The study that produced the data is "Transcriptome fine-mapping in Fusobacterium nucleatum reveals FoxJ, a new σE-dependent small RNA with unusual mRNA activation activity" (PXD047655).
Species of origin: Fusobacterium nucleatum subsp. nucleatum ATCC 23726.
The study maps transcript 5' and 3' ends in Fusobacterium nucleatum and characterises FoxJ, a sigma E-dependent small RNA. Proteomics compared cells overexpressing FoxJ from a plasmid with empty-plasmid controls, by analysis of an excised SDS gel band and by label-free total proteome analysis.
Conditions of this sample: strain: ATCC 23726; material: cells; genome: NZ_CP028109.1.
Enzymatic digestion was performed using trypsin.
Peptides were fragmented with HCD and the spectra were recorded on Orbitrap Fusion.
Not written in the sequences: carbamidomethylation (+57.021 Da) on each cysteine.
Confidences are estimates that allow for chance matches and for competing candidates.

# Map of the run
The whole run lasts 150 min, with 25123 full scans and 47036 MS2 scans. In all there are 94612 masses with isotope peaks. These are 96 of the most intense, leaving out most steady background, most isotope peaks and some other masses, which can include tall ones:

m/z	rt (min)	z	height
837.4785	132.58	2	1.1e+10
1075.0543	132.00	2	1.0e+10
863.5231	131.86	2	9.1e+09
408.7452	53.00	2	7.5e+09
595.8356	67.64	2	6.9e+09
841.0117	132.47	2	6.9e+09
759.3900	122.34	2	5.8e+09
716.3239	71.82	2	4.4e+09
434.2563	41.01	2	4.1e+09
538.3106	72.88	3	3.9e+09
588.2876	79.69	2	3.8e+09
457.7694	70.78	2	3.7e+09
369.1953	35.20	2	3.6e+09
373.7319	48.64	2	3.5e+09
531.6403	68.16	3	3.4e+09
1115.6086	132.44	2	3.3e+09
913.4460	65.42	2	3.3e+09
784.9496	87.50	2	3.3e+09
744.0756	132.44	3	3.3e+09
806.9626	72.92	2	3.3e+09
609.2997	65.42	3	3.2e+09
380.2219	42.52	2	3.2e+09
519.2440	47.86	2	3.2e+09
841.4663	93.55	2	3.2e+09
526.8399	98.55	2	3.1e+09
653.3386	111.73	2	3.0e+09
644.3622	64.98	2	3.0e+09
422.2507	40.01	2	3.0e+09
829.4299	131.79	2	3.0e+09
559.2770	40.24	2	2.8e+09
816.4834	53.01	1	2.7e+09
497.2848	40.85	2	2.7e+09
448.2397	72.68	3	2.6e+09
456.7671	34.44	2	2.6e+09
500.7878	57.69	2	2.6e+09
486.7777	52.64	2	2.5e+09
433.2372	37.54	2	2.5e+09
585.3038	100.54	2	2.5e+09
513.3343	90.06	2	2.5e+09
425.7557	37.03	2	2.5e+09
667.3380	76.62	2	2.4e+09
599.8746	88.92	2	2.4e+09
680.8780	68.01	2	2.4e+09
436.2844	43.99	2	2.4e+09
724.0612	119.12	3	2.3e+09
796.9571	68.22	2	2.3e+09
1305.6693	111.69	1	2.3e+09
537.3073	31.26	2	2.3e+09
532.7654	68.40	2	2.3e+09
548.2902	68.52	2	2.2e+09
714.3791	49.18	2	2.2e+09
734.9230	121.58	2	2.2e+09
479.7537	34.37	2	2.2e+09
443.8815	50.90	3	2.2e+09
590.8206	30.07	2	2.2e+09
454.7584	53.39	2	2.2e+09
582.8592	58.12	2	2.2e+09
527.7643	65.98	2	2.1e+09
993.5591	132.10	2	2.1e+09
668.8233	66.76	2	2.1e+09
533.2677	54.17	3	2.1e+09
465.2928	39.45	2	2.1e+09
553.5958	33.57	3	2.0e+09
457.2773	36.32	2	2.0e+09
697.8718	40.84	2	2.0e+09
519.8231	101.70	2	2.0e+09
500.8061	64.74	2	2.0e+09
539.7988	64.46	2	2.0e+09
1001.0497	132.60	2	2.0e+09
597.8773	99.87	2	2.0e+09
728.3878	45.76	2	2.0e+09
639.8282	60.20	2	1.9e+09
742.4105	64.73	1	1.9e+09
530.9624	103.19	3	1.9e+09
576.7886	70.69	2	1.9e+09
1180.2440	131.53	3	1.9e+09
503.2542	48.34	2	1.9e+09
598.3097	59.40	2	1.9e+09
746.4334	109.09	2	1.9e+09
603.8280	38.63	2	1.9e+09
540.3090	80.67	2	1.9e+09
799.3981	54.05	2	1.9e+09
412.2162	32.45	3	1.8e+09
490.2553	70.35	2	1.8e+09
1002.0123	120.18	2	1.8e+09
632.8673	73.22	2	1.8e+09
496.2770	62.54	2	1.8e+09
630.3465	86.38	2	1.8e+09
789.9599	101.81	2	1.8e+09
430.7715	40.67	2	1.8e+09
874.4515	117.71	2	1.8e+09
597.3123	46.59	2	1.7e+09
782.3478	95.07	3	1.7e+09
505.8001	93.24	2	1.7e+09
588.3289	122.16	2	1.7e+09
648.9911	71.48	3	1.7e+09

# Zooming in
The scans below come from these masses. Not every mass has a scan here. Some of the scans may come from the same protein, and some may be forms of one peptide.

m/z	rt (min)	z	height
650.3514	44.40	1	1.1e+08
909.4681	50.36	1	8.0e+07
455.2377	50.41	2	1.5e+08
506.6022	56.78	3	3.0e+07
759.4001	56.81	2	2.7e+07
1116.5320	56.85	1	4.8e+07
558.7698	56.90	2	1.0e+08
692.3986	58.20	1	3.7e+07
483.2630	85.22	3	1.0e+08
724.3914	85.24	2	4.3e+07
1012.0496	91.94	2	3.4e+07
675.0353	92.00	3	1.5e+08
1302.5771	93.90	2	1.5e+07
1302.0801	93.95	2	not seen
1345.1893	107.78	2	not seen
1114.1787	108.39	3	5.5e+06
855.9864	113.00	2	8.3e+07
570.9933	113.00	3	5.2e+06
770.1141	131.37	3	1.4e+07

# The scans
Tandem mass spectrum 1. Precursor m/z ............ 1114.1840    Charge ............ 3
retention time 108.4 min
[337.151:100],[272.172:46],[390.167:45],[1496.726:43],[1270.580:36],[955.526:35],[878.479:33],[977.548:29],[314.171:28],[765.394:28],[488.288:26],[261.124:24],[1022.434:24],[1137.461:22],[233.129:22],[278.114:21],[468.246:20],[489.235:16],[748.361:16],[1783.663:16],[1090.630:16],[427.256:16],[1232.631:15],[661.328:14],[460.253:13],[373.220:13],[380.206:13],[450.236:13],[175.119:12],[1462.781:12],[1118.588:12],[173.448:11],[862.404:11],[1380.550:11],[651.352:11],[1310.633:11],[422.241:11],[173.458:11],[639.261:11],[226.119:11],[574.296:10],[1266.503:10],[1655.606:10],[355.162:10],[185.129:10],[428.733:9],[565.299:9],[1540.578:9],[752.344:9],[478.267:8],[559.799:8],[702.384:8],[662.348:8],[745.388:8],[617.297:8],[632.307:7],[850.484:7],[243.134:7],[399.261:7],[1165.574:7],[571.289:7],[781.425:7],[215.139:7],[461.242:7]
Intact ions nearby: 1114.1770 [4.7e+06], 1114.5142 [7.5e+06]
Top candidate: EPQLPPPPVYNLVLGADCNEDCNSSNSTPR (confidence 0.99)
Fragment assignments: 175.119 = y1, 226.119 = PQ internal, 272.172 = y2, 278.114 = YN internal, 337.151 = b3-H2O, 355.162 = b3, 373.220 = y3, 450.236 = b4-H2O, 460.253 = y4, 468.246 = b4, 488.288 = PPPPV internal, 565.299 = b5, 571.289 = PPVYN internal, 574.296 = y5, 651.352 = PPPPVY internal, 661.328 = y6, 662.348 = b6, 748.361 = y7, 862.404 = y8, 955.526 = b9, 1022.434 = y9, 1118.588 = b10, 1137.461 = y10, 1232.631 = b11, 1266.503 = y11, 1380.550 = y12, 1540.578 = y13, 1655.606 = y14, 1783.663 = y16

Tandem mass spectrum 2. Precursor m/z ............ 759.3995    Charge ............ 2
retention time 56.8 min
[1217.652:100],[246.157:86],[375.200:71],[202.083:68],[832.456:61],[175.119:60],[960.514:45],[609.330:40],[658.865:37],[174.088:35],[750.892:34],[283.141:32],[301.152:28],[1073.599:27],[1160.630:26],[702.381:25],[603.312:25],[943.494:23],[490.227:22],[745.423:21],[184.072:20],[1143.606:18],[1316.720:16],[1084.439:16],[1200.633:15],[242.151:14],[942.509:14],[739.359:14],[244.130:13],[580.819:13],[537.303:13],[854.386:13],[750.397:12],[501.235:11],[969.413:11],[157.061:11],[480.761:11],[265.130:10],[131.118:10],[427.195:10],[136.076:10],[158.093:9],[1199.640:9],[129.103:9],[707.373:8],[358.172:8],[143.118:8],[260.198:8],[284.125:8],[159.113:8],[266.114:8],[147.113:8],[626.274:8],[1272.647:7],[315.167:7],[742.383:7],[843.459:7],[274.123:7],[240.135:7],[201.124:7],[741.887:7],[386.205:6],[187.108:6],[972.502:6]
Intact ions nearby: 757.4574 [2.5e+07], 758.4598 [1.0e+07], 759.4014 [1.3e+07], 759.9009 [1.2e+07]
Top candidate: NSVGSLQSK[+14.0157]IDEAR (confidence 0.90)
Fragment assignments: 158.093 = y1-NH3, 159.113 = SV-CO internal, 174.088 = a2, 175.119 = y1, 184.072 = b2-H2O, 187.108 = SV internal, 201.124 = SL internal, 202.083 = b2, 242.151 = LQ internal, 244.130 = SVG internal, 246.157 = y2, 283.141 = b3-H2O, 284.125 = b3-NH3, 301.152 = b3, 358.172 = b4, 375.200 = y3, 386.205 = GSLQ internal, 427.195 = b5-H2O, 480.761 = y8++, 490.227 = y4, 537.303 = y9++, 580.819 = y10++, 603.312 = y5, 609.330 = y11++, 658.865 = y12++, 702.381 = y13++, 745.423 = y6, 750.397 = prec-H2O++, 750.892 = prec-NH3++, 832.456 = y7, 942.509 = y8-H2O, 943.494 = y8-NH3, 960.514 = y8, 1073.599 = y9, 1143.606 = b11, 1160.630 = y10, 1199.640 = y11-H2O, 1200.633 = y11-NH3, 1217.652 = y11, 1272.647 = b12, 1316.720 = y12

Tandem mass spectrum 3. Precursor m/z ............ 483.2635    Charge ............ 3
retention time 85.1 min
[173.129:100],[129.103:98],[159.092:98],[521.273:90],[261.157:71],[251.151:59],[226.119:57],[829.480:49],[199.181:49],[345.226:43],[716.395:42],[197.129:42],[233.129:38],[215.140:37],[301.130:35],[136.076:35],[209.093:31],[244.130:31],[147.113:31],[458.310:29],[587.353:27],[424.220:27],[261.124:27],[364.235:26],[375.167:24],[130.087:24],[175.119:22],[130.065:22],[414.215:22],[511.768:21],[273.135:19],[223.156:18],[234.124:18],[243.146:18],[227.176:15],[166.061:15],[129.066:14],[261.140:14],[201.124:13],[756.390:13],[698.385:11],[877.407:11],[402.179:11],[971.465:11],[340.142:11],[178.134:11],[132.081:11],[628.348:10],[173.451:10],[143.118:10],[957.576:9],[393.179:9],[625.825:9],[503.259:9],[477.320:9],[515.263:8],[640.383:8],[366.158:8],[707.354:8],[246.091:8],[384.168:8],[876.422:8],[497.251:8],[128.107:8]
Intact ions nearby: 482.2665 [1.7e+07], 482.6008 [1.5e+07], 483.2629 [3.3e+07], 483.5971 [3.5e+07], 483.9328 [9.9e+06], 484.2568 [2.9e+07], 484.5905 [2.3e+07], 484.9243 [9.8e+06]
Top candidate: LLLHYTWPYNK (confidence 0.99)
Fragment assignments: 129.103 = y1-H2O, 130.087 = y1-NH3, 136.076 = immonium Y, 147.113 = y1, 159.092 = immonium W, 199.181 = a2, 227.176 = b2, 243.146 = y2-H2O, 244.130 = y2-NH3, 261.140 = y4++, 261.157 = y2, 364.235 = LLH internal, 375.167 = PYN internal, 384.168 = HYT-H2O internal, 402.179 = HYT internal, 414.215 = LHY internal, 424.220 = y3, 477.320 = b4, 503.259 = y4-H2O, 515.263 = LHYT internal, 521.273 = y4, 640.383 = b5, 707.354 = y5, 971.465 = y7
Probable co-eluting peptide: EIMNKLEELGIR/3 at m/z 482.27, with 175.119 = y1, 345.226 = y3, 458.310 = y4, 587.353 = y5, 716.395 = y6, 829.480 = y7, 957.576 = y8

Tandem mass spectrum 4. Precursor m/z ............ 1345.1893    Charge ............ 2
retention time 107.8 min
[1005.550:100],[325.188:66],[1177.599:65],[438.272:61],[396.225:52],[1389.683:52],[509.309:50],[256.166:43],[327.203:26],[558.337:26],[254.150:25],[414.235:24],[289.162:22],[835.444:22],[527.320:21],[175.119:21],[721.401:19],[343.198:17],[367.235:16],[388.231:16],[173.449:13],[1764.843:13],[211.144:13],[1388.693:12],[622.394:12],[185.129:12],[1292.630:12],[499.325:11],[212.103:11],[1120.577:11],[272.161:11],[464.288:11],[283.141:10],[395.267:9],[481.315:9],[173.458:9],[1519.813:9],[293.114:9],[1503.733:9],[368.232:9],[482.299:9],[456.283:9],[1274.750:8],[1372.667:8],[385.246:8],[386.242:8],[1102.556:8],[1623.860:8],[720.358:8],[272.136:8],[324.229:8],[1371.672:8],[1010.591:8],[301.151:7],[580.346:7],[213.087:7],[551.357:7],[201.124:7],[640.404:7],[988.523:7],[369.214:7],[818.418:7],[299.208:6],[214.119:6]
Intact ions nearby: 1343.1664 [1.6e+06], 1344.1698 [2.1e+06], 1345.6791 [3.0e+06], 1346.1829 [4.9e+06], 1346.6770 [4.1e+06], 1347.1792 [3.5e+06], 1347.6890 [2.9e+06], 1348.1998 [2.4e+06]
Top candidate: AALASIIATNGGFNPNGN[+0.9840]GLNYGLVNR (confidence 0.99)
Fragment assignments: 175.119 = y1, 185.129 = AL internal, 201.124 = SI internal, 212.103 = NP internal, 214.119 = VN internal, 254.150 = LAS-H2O internal, 256.166 = b3, 272.136 = y2-NH3, 272.161 = LAS internal, 289.162 = y2, 299.208 = a4, 327.203 = b4, 343.198 = ALAS internal, 385.246 = LASI internal, 386.242 = a5, 388.231 = y3, 396.225 = b5-H2O, 414.235 = b5, 499.325 = a6, 509.309 = b6-H2O, 527.320 = b6, 558.337 = y5, 622.394 = b7-H2O, 640.404 = b7, 721.401 = y6, 818.418 = y7-NH3, 835.444 = y7, 988.523 = y9-NH3, 1005.550 = y9, 1120.577 = y10, 1177.599 = y11, 1371.672 = y13-NH3, 1372.667 = y13-NH3 13C, 1388.693 = y13

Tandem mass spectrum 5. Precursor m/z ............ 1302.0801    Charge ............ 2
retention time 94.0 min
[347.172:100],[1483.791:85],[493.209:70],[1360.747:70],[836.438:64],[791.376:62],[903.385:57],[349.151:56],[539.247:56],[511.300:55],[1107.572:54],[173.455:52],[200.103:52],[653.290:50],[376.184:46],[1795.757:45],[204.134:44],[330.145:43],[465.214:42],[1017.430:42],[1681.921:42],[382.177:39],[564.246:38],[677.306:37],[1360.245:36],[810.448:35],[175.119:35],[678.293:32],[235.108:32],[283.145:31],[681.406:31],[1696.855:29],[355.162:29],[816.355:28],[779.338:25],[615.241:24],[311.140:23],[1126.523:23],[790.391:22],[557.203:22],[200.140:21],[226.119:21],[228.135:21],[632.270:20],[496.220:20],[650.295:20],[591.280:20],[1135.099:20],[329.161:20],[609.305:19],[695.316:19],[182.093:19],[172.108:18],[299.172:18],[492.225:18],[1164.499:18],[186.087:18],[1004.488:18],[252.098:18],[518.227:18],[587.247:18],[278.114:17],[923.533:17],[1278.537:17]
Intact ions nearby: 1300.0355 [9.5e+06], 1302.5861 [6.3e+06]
Top candidate: QAFYANIPAGEYNFNSYNYGN[+0.9840]GK (confidence 0.98)
Fragment assignments: 172.108 = a2, 182.093 = b2-H2O, 186.087 = AN internal, 200.103 = b2, 200.140 = NI-CO internal, 204.134 = y2, 226.119 = PAG internal, 228.135 = NI internal, 235.108 = YA internal, 278.114 = YN internal, 283.145 = FY-CO internal, 299.172 = ANI internal, 311.140 = FY internal, 329.161 = b3-H2O, 330.145 = b3-NH3, 347.172 = b3, 349.151 = YAN internal, 355.162 = PAGE internal, 376.184 = y4, 382.177 = AFY internal, 492.225 = b4-H2O, 493.209 = b4-NH3, 496.220 = FYAN internal, 518.227 = PAGEY internal, 539.247 = y5, 564.246 = b5-NH3, 632.270 = PAGEYN internal, 653.290 = y6, 677.306 = b6-H2O, 678.293 = b6-NH3, 695.316 = b6, 790.391 = b7-H2O, 791.376 = b7-NH3, 816.355 = y7, 903.385 = y8, 1017.430 = y9, 1164.499 = y10, 1278.537 = y11, 1795.757 = y16

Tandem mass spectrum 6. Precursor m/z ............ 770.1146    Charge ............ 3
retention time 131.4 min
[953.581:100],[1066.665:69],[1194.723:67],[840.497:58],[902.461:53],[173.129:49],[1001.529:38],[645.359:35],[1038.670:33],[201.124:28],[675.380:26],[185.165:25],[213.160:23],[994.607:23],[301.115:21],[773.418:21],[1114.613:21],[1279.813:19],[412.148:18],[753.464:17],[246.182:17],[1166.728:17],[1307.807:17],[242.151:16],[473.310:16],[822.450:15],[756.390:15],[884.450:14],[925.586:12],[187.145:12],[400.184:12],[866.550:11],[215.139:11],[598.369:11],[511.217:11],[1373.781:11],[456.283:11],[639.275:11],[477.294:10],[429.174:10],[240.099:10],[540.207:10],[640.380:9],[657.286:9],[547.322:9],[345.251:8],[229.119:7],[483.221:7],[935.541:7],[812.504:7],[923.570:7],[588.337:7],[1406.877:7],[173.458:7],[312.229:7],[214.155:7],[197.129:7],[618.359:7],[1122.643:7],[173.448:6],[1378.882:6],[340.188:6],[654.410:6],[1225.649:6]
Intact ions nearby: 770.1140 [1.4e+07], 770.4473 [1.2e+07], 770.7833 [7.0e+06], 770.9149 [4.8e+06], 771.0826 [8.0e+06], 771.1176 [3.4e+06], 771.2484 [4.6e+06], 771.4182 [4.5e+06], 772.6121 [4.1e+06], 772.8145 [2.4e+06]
Top candidate: SLAGLRLELIQLVEQGDQVVK (confidence 0.99)
Fragment assignments: 173.129 = y3++, 185.165 = LV-CO internal, 201.124 = b2, 213.160 = LV internal, 214.155 = IQ-CO internal, 229.119 = VE internal, 242.151 = IQ internal, 246.182 = y2, 301.115 = QGD internal, 345.251 = y3, 400.184 = GDQV internal, 429.174 = QGDQ internal, 456.283 = y4-NH3, 473.310 = y4, 477.294 = b9++, 588.337 = y5, 598.369 = b6, 645.359 = y6, 654.410 = b12++, 756.390 = y7-NH3, 773.418 = y7, 812.504 = a8, 840.497 = b8, 884.450 = y8-H2O, 902.461 = y8, 925.586 = a9, 953.581 = b9, 1001.529 = y9, 1038.670 = a10, 1066.665 = b10, 1114.613 = y10, 1166.728 = a11, 1194.723 = b11, 1225.649 = y11-NH3, 1279.813 = a12, 1307.807 = b12, 1378.882 = a13, 1406.877 = b13

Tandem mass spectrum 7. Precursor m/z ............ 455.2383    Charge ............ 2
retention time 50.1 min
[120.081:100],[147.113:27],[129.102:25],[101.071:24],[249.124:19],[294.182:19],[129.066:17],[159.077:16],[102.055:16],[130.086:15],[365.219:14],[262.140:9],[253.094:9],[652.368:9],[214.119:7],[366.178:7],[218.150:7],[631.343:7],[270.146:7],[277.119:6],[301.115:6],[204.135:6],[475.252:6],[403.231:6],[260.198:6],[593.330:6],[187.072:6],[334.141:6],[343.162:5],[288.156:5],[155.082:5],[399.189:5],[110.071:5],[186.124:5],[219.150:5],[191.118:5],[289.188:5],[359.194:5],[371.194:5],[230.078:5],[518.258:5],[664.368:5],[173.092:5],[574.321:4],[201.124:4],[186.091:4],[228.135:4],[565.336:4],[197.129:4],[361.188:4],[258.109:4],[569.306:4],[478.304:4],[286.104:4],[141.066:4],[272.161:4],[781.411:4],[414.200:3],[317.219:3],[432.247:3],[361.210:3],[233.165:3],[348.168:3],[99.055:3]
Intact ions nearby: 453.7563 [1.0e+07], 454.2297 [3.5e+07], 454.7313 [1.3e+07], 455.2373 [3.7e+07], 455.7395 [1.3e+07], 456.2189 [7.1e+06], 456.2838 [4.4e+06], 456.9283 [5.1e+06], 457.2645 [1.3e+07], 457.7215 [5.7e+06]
Top candidate: GAESSLAFK (confidence 0.99)
Fragment assignments: 101.071 = a2, 102.055 = immonium E, 120.081 = immonium F, 129.066 = b2, 129.102 = y1-H2O, 130.086 = y1-NH3, 147.113 = y1, 201.124 = SL internal, 258.109 = b3, 270.146 = SSL-H2O internal, 272.161 = SLA internal, 288.156 = SSL internal, 294.182 = y2, 359.194 = SSLA internal, 365.219 = y3, 478.304 = y4, 565.336 = y5, 652.368 = y6, 781.411 = y7

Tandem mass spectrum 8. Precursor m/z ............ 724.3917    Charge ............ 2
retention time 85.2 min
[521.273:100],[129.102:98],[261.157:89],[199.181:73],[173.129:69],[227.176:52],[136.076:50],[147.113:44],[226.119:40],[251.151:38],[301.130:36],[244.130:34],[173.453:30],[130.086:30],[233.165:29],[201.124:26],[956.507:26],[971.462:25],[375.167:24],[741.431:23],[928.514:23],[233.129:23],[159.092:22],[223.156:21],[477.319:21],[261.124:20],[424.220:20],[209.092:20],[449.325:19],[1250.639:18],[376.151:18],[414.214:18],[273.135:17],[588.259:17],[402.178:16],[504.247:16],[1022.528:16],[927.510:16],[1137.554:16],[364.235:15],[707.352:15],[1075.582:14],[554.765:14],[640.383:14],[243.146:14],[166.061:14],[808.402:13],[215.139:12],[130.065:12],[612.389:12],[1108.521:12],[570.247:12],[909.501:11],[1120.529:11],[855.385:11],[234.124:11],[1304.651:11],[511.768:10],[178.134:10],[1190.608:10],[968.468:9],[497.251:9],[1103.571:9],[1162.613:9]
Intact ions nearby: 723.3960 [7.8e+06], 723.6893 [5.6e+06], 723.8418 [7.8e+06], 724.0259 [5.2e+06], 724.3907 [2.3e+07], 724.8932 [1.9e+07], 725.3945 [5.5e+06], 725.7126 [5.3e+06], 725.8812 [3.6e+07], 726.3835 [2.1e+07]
The same neutral mass as scan 3, at another charge and at about the same time. Shared peaks include scan 3's b4, b5, y1, y2, y3, y4, y5 and y7.
Top candidate: LLLHYTWPYNK (confidence 0.99)
Fragment assignments: 129.102 = y1-H2O, 130.086 = y1-NH3, 136.076 = immonium Y, 147.113 = y1, 159.092 = immonium W, 199.181 = a2, 223.156 = LH-CO internal, 227.176 = b2, 233.129 = PY-CO internal, 243.146 = y2-H2O, 244.130 = y2-NH3, 251.151 = LH internal, 261.124 = PY internal, 261.157 = y2, 273.135 = HY-CO internal, 301.130 = HY internal, 364.235 = LLH internal, 375.167 = PYN internal, 402.178 = HYT internal, 414.214 = LHY internal, 424.220 = y3, 449.325 = a4, 477.319 = b4, 504.247 = y4-NH3, 521.273 = y4, 554.765 = y8++, 588.259 = HYTW internal, 612.389 = a5, 640.383 = b5, 707.352 = y5, 741.431 = b6, 808.402 = y6, 909.501 = b7-H2O, 927.510 = b7, 971.462 = y7, 1108.521 = y8

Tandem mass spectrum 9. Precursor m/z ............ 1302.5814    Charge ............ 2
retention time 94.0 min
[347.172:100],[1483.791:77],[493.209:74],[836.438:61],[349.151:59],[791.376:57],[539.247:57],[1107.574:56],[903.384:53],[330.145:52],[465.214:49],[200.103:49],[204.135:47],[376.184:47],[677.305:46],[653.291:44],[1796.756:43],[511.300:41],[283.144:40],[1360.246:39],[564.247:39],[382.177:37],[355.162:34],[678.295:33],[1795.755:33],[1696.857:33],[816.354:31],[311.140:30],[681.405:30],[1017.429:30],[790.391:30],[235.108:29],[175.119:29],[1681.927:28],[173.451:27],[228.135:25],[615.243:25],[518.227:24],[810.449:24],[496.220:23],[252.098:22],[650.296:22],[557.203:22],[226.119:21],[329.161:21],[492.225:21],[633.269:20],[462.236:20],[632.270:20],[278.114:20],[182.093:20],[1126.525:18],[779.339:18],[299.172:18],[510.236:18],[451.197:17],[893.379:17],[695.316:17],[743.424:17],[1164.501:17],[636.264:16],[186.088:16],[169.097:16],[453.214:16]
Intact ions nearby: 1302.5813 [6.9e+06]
Top candidate: QAFYANIPAGEYNFNSYNYGN[+0.9840]GK isolated at M+1 (confidence 0.90)
Fragment assignments: 169.097 = PA internal, 182.093 = b2-H2O, 186.088 = AN internal, 200.103 = b2, 204.135 = y2, 226.119 = PAG internal, 228.135 = NI internal, 235.108 = YA internal, 278.114 = YN internal, 283.144 = FY-CO internal, 299.172 = ANI internal, 311.140 = FY internal, 329.161 = b3-H2O, 330.145 = b3-NH3, 347.172 = b3, 349.151 = YAN internal, 355.162 = PAGE internal, 376.184 = y4, 382.177 = AFY internal, 453.214 = AFYA internal, 462.236 = YANI internal, 492.225 = b4-H2O, 493.209 = b4-NH3, 496.220 = FYAN internal, 510.236 = b4, 518.227 = PAGEY internal, 539.247 = y5, 564.247 = b5-NH3, 632.270 = PAGEYN internal, 633.269 = PAGEYN internal 13C, 636.264 = y6-NH3, 653.291 = y6, 677.305 = b6-H2O, 678.295 = b6-NH3, 695.316 = b6, 790.391 = b7-H2O, 791.376 = b7-NH3, 816.354 = y7, 903.384 = y8, 1017.429 = y9, 1164.501 = y10, 1795.755 = y16, 1796.756 = y16 13C

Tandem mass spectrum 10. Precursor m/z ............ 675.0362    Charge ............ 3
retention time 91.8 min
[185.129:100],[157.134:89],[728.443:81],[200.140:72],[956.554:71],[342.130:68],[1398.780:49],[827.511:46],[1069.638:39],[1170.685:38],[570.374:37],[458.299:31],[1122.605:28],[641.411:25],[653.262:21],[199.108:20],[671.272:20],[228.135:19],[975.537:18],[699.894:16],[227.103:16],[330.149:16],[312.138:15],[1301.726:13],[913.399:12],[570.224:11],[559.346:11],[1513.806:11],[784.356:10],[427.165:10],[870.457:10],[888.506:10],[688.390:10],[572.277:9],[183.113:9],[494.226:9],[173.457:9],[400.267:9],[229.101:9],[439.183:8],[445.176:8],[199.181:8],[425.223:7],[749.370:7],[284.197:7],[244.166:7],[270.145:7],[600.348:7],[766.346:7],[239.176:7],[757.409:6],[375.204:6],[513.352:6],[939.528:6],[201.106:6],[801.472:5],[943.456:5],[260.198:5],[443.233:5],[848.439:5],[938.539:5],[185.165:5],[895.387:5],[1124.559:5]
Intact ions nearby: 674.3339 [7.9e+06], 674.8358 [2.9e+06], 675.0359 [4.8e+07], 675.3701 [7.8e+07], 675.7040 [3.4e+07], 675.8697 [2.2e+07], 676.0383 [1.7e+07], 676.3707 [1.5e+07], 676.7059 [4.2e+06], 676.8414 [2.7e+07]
Top candidate: ALVPEDPMTIEVSAGIRPK (confidence 0.99)
Fragment assignments: 157.134 = a2, 185.129 = b2, 199.108 = PE-CO internal, 201.106 = PM-CO internal, 227.103 = PE internal, 229.101 = PM internal, 244.166 = y2, 284.197 = b3, 312.138 = PMT-H2O internal, 330.149 = PMT internal, 342.130 = PED internal, 400.267 = y3, 439.183 = PEDP internal, 443.233 = PMTI internal, 445.176 = DPMT internal, 513.352 = y4, 570.224 = PEDPM internal, 570.374 = y5, 572.277 = PMTIE internal, 641.411 = y6, 671.272 = PEDPMT internal, 699.894 = y13++, 728.443 = y7, 757.409 = y14++, 827.511 = y8, 870.457 = y16++, 938.539 = y9-H2O, 939.528 = y9-NH3, 956.554 = y9, 1069.638 = y10, 1170.685 = y11, 1301.726 = y12, 1398.780 = y13, 1513.806 = y14

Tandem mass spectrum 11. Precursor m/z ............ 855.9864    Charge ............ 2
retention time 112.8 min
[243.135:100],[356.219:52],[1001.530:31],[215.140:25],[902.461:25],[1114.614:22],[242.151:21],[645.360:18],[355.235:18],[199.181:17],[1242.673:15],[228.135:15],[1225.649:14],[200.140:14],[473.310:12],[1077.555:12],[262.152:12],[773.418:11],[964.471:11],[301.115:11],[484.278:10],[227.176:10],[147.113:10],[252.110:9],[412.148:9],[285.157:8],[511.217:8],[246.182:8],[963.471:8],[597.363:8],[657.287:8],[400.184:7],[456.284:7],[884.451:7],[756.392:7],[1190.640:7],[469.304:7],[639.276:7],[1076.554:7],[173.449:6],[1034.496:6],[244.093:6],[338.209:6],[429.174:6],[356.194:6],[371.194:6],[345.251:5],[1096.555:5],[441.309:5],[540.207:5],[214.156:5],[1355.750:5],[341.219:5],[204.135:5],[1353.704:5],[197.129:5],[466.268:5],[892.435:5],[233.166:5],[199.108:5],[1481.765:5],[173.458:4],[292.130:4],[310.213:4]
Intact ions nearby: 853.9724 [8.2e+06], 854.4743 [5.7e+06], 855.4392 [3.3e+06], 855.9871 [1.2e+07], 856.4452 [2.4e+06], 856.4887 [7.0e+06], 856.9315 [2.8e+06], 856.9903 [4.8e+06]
Compared with scan 6, the neutral mass is about 597.36 Da lighter. The peaks in common include that scan's y2, y3, y4, y6, y7, y8, y9 and y10. Moved by the same mass: that scan's b8 to 243.135 (b2 here), b9 to 356.219 (b3 here), b10 to 469.304 (b4 here), b11 to 597.363 (b5 here).
Top candidate: LELIQLVEQGDQVVK (confidence 0.99)
Fragment assignments: 147.113 = y1, 199.181 = LI-CO internal, 214.156 = IQ-CO internal, 215.140 = a2, 227.176 = LI internal, 242.151 = IQ internal, 243.135 = b2, 244.093 = DQ internal, 246.182 = y2, 301.115 = QGD internal, 338.209 = b3-H2O, 341.219 = QLV internal, 345.251 = y3, 355.235 = LIQ internal, 356.219 = b3, 400.184 = GDQV internal, 429.174 = QGDQ internal, 441.309 = a4, 456.284 = y4-NH3, 469.304 = b4, 473.310 = y4, 484.278 = ELIQ internal, 597.363 = b5, 645.360 = y6, 756.392 = y7-NH3, 773.418 = y7, 884.451 = y8-H2O, 902.461 = y8, 1001.530 = y9, 1114.614 = y10, 1225.649 = y11-NH3, 1242.673 = y11, 1355.750 = y12
Probable co-eluting peptide: NIGAYIIAMTGNINSR/2 at m/z 854.45, with 228.135 = b2, 262.152 = y2, 285.157 = b3, 356.194 = b4, 892.435 = y8, 963.471 = y9, 1076.554 = y10

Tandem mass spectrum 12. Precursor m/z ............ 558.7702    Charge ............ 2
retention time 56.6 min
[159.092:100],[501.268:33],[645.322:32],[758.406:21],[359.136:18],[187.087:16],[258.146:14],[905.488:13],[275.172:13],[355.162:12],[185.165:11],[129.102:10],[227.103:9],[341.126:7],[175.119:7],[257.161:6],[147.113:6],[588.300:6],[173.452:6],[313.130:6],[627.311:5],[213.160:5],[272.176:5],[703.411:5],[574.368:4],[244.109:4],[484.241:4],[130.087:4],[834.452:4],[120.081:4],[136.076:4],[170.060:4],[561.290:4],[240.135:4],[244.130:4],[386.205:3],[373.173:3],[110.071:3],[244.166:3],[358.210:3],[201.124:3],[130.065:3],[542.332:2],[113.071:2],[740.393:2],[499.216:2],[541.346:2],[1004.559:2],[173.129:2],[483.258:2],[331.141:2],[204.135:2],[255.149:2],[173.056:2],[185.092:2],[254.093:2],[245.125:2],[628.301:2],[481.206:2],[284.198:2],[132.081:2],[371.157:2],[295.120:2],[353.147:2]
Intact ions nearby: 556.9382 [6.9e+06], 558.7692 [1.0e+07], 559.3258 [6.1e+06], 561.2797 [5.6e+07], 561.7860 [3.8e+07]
Top candidate: DGWIGSPEQK (confidence 0.99)
Fragment assignments: 129.102 = y1-H2O, 130.087 = y1-NH3, 147.113 = y1, 159.092 = immonium W, 173.056 = b2, 185.092 = SP internal, 227.103 = PE internal, 244.109 = GW internal, 257.161 = y2-H2O, 258.146 = y2-NH3, 275.172 = y2, 331.141 = a3, 341.126 = b3-H2O, 355.162 = PEQ internal, 359.136 = b3, 371.157 = GSPE internal, 386.205 = y3-H2O, 483.258 = y4-H2O, 484.241 = y4-NH3, 501.268 = y4, 588.300 = y5, 627.311 = y6-H2O, 628.301 = y6-NH3, 645.322 = y6, 740.393 = y7-H2O, 758.406 = y7

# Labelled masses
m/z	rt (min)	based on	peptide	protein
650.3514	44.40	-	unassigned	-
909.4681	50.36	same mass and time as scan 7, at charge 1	GAESSLAFK	Autotransporter beta-domain protein (D5RD74)
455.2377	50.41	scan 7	GAESSLAFK	Autotransporter beta-domain protein (D5RD74)
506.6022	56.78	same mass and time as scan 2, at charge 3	NSVGSLQSK[+14.0157]IDEAR	Autotransporter beta-domain protein (D5RD74)
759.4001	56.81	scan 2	NSVGSLQSK[+14.0157]IDEAR	Autotransporter beta-domain protein (D5RD74)
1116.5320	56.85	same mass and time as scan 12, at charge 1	DGWIGSPEQK	Autotransporter beta-domain protein (D5RD74)
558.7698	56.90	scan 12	DGWIGSPEQK	Autotransporter beta-domain protein (D5RD74)
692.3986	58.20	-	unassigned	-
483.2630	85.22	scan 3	LLLHYTWPYNK	Autotransporter beta-domain protein (D5RD74)
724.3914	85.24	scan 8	LLLHYTWPYNK	Autotransporter beta-domain protein (D5RD74)
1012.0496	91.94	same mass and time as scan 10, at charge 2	ALVPEDPMTIEVSAGIRPK	Autotransporter beta-domain protein (D5RD74)
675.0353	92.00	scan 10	ALVPEDPMTIEVSAGIRPK	Autotransporter beta-domain protein (D5RD74)
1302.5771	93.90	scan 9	QAFYANIPAGEYNFNSYNYGN[+0.9840]GK isolated at M+1	Autotransporter beta-domain protein (D5RD74)
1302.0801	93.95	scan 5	QAFYANIPAGEYNFNSYNYGN[+0.9840]GK	Autotransporter beta-domain protein (D5RD74)
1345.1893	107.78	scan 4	AALASIIATNGGFNPNGN[+0.9840]GLNYGLVNR	Autotransporter beta-domain protein (D5RD74)
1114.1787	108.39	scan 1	EPQLPPPPVYNLVLGADCNEDCNSSNSTPR	Autotransporter beta-domain protein (D5RD74)
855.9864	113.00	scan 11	LELIQLVEQGDQVVK	Autotransporter beta-domain protein (D5RD74)
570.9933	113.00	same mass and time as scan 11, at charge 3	LELIQLVEQGDQVVK	Autotransporter beta-domain protein (D5RD74)
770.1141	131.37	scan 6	SLAGLRLELIQLVEQGDQVVK	Autotransporter beta-domain protein (D5RD74)

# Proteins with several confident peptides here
- Scans 1, 2, 3, 4, 5, 6, 7, 8, 9, 10, 11 and 12: 10 peptides of Autotransporter beta-domain protein (HMPREF0397_1159, D5RD74). These scans cover residues 23-36, 42-62, 119-164, 214-243, 248-257, 264-283 and 287-309 of its 2336 residues.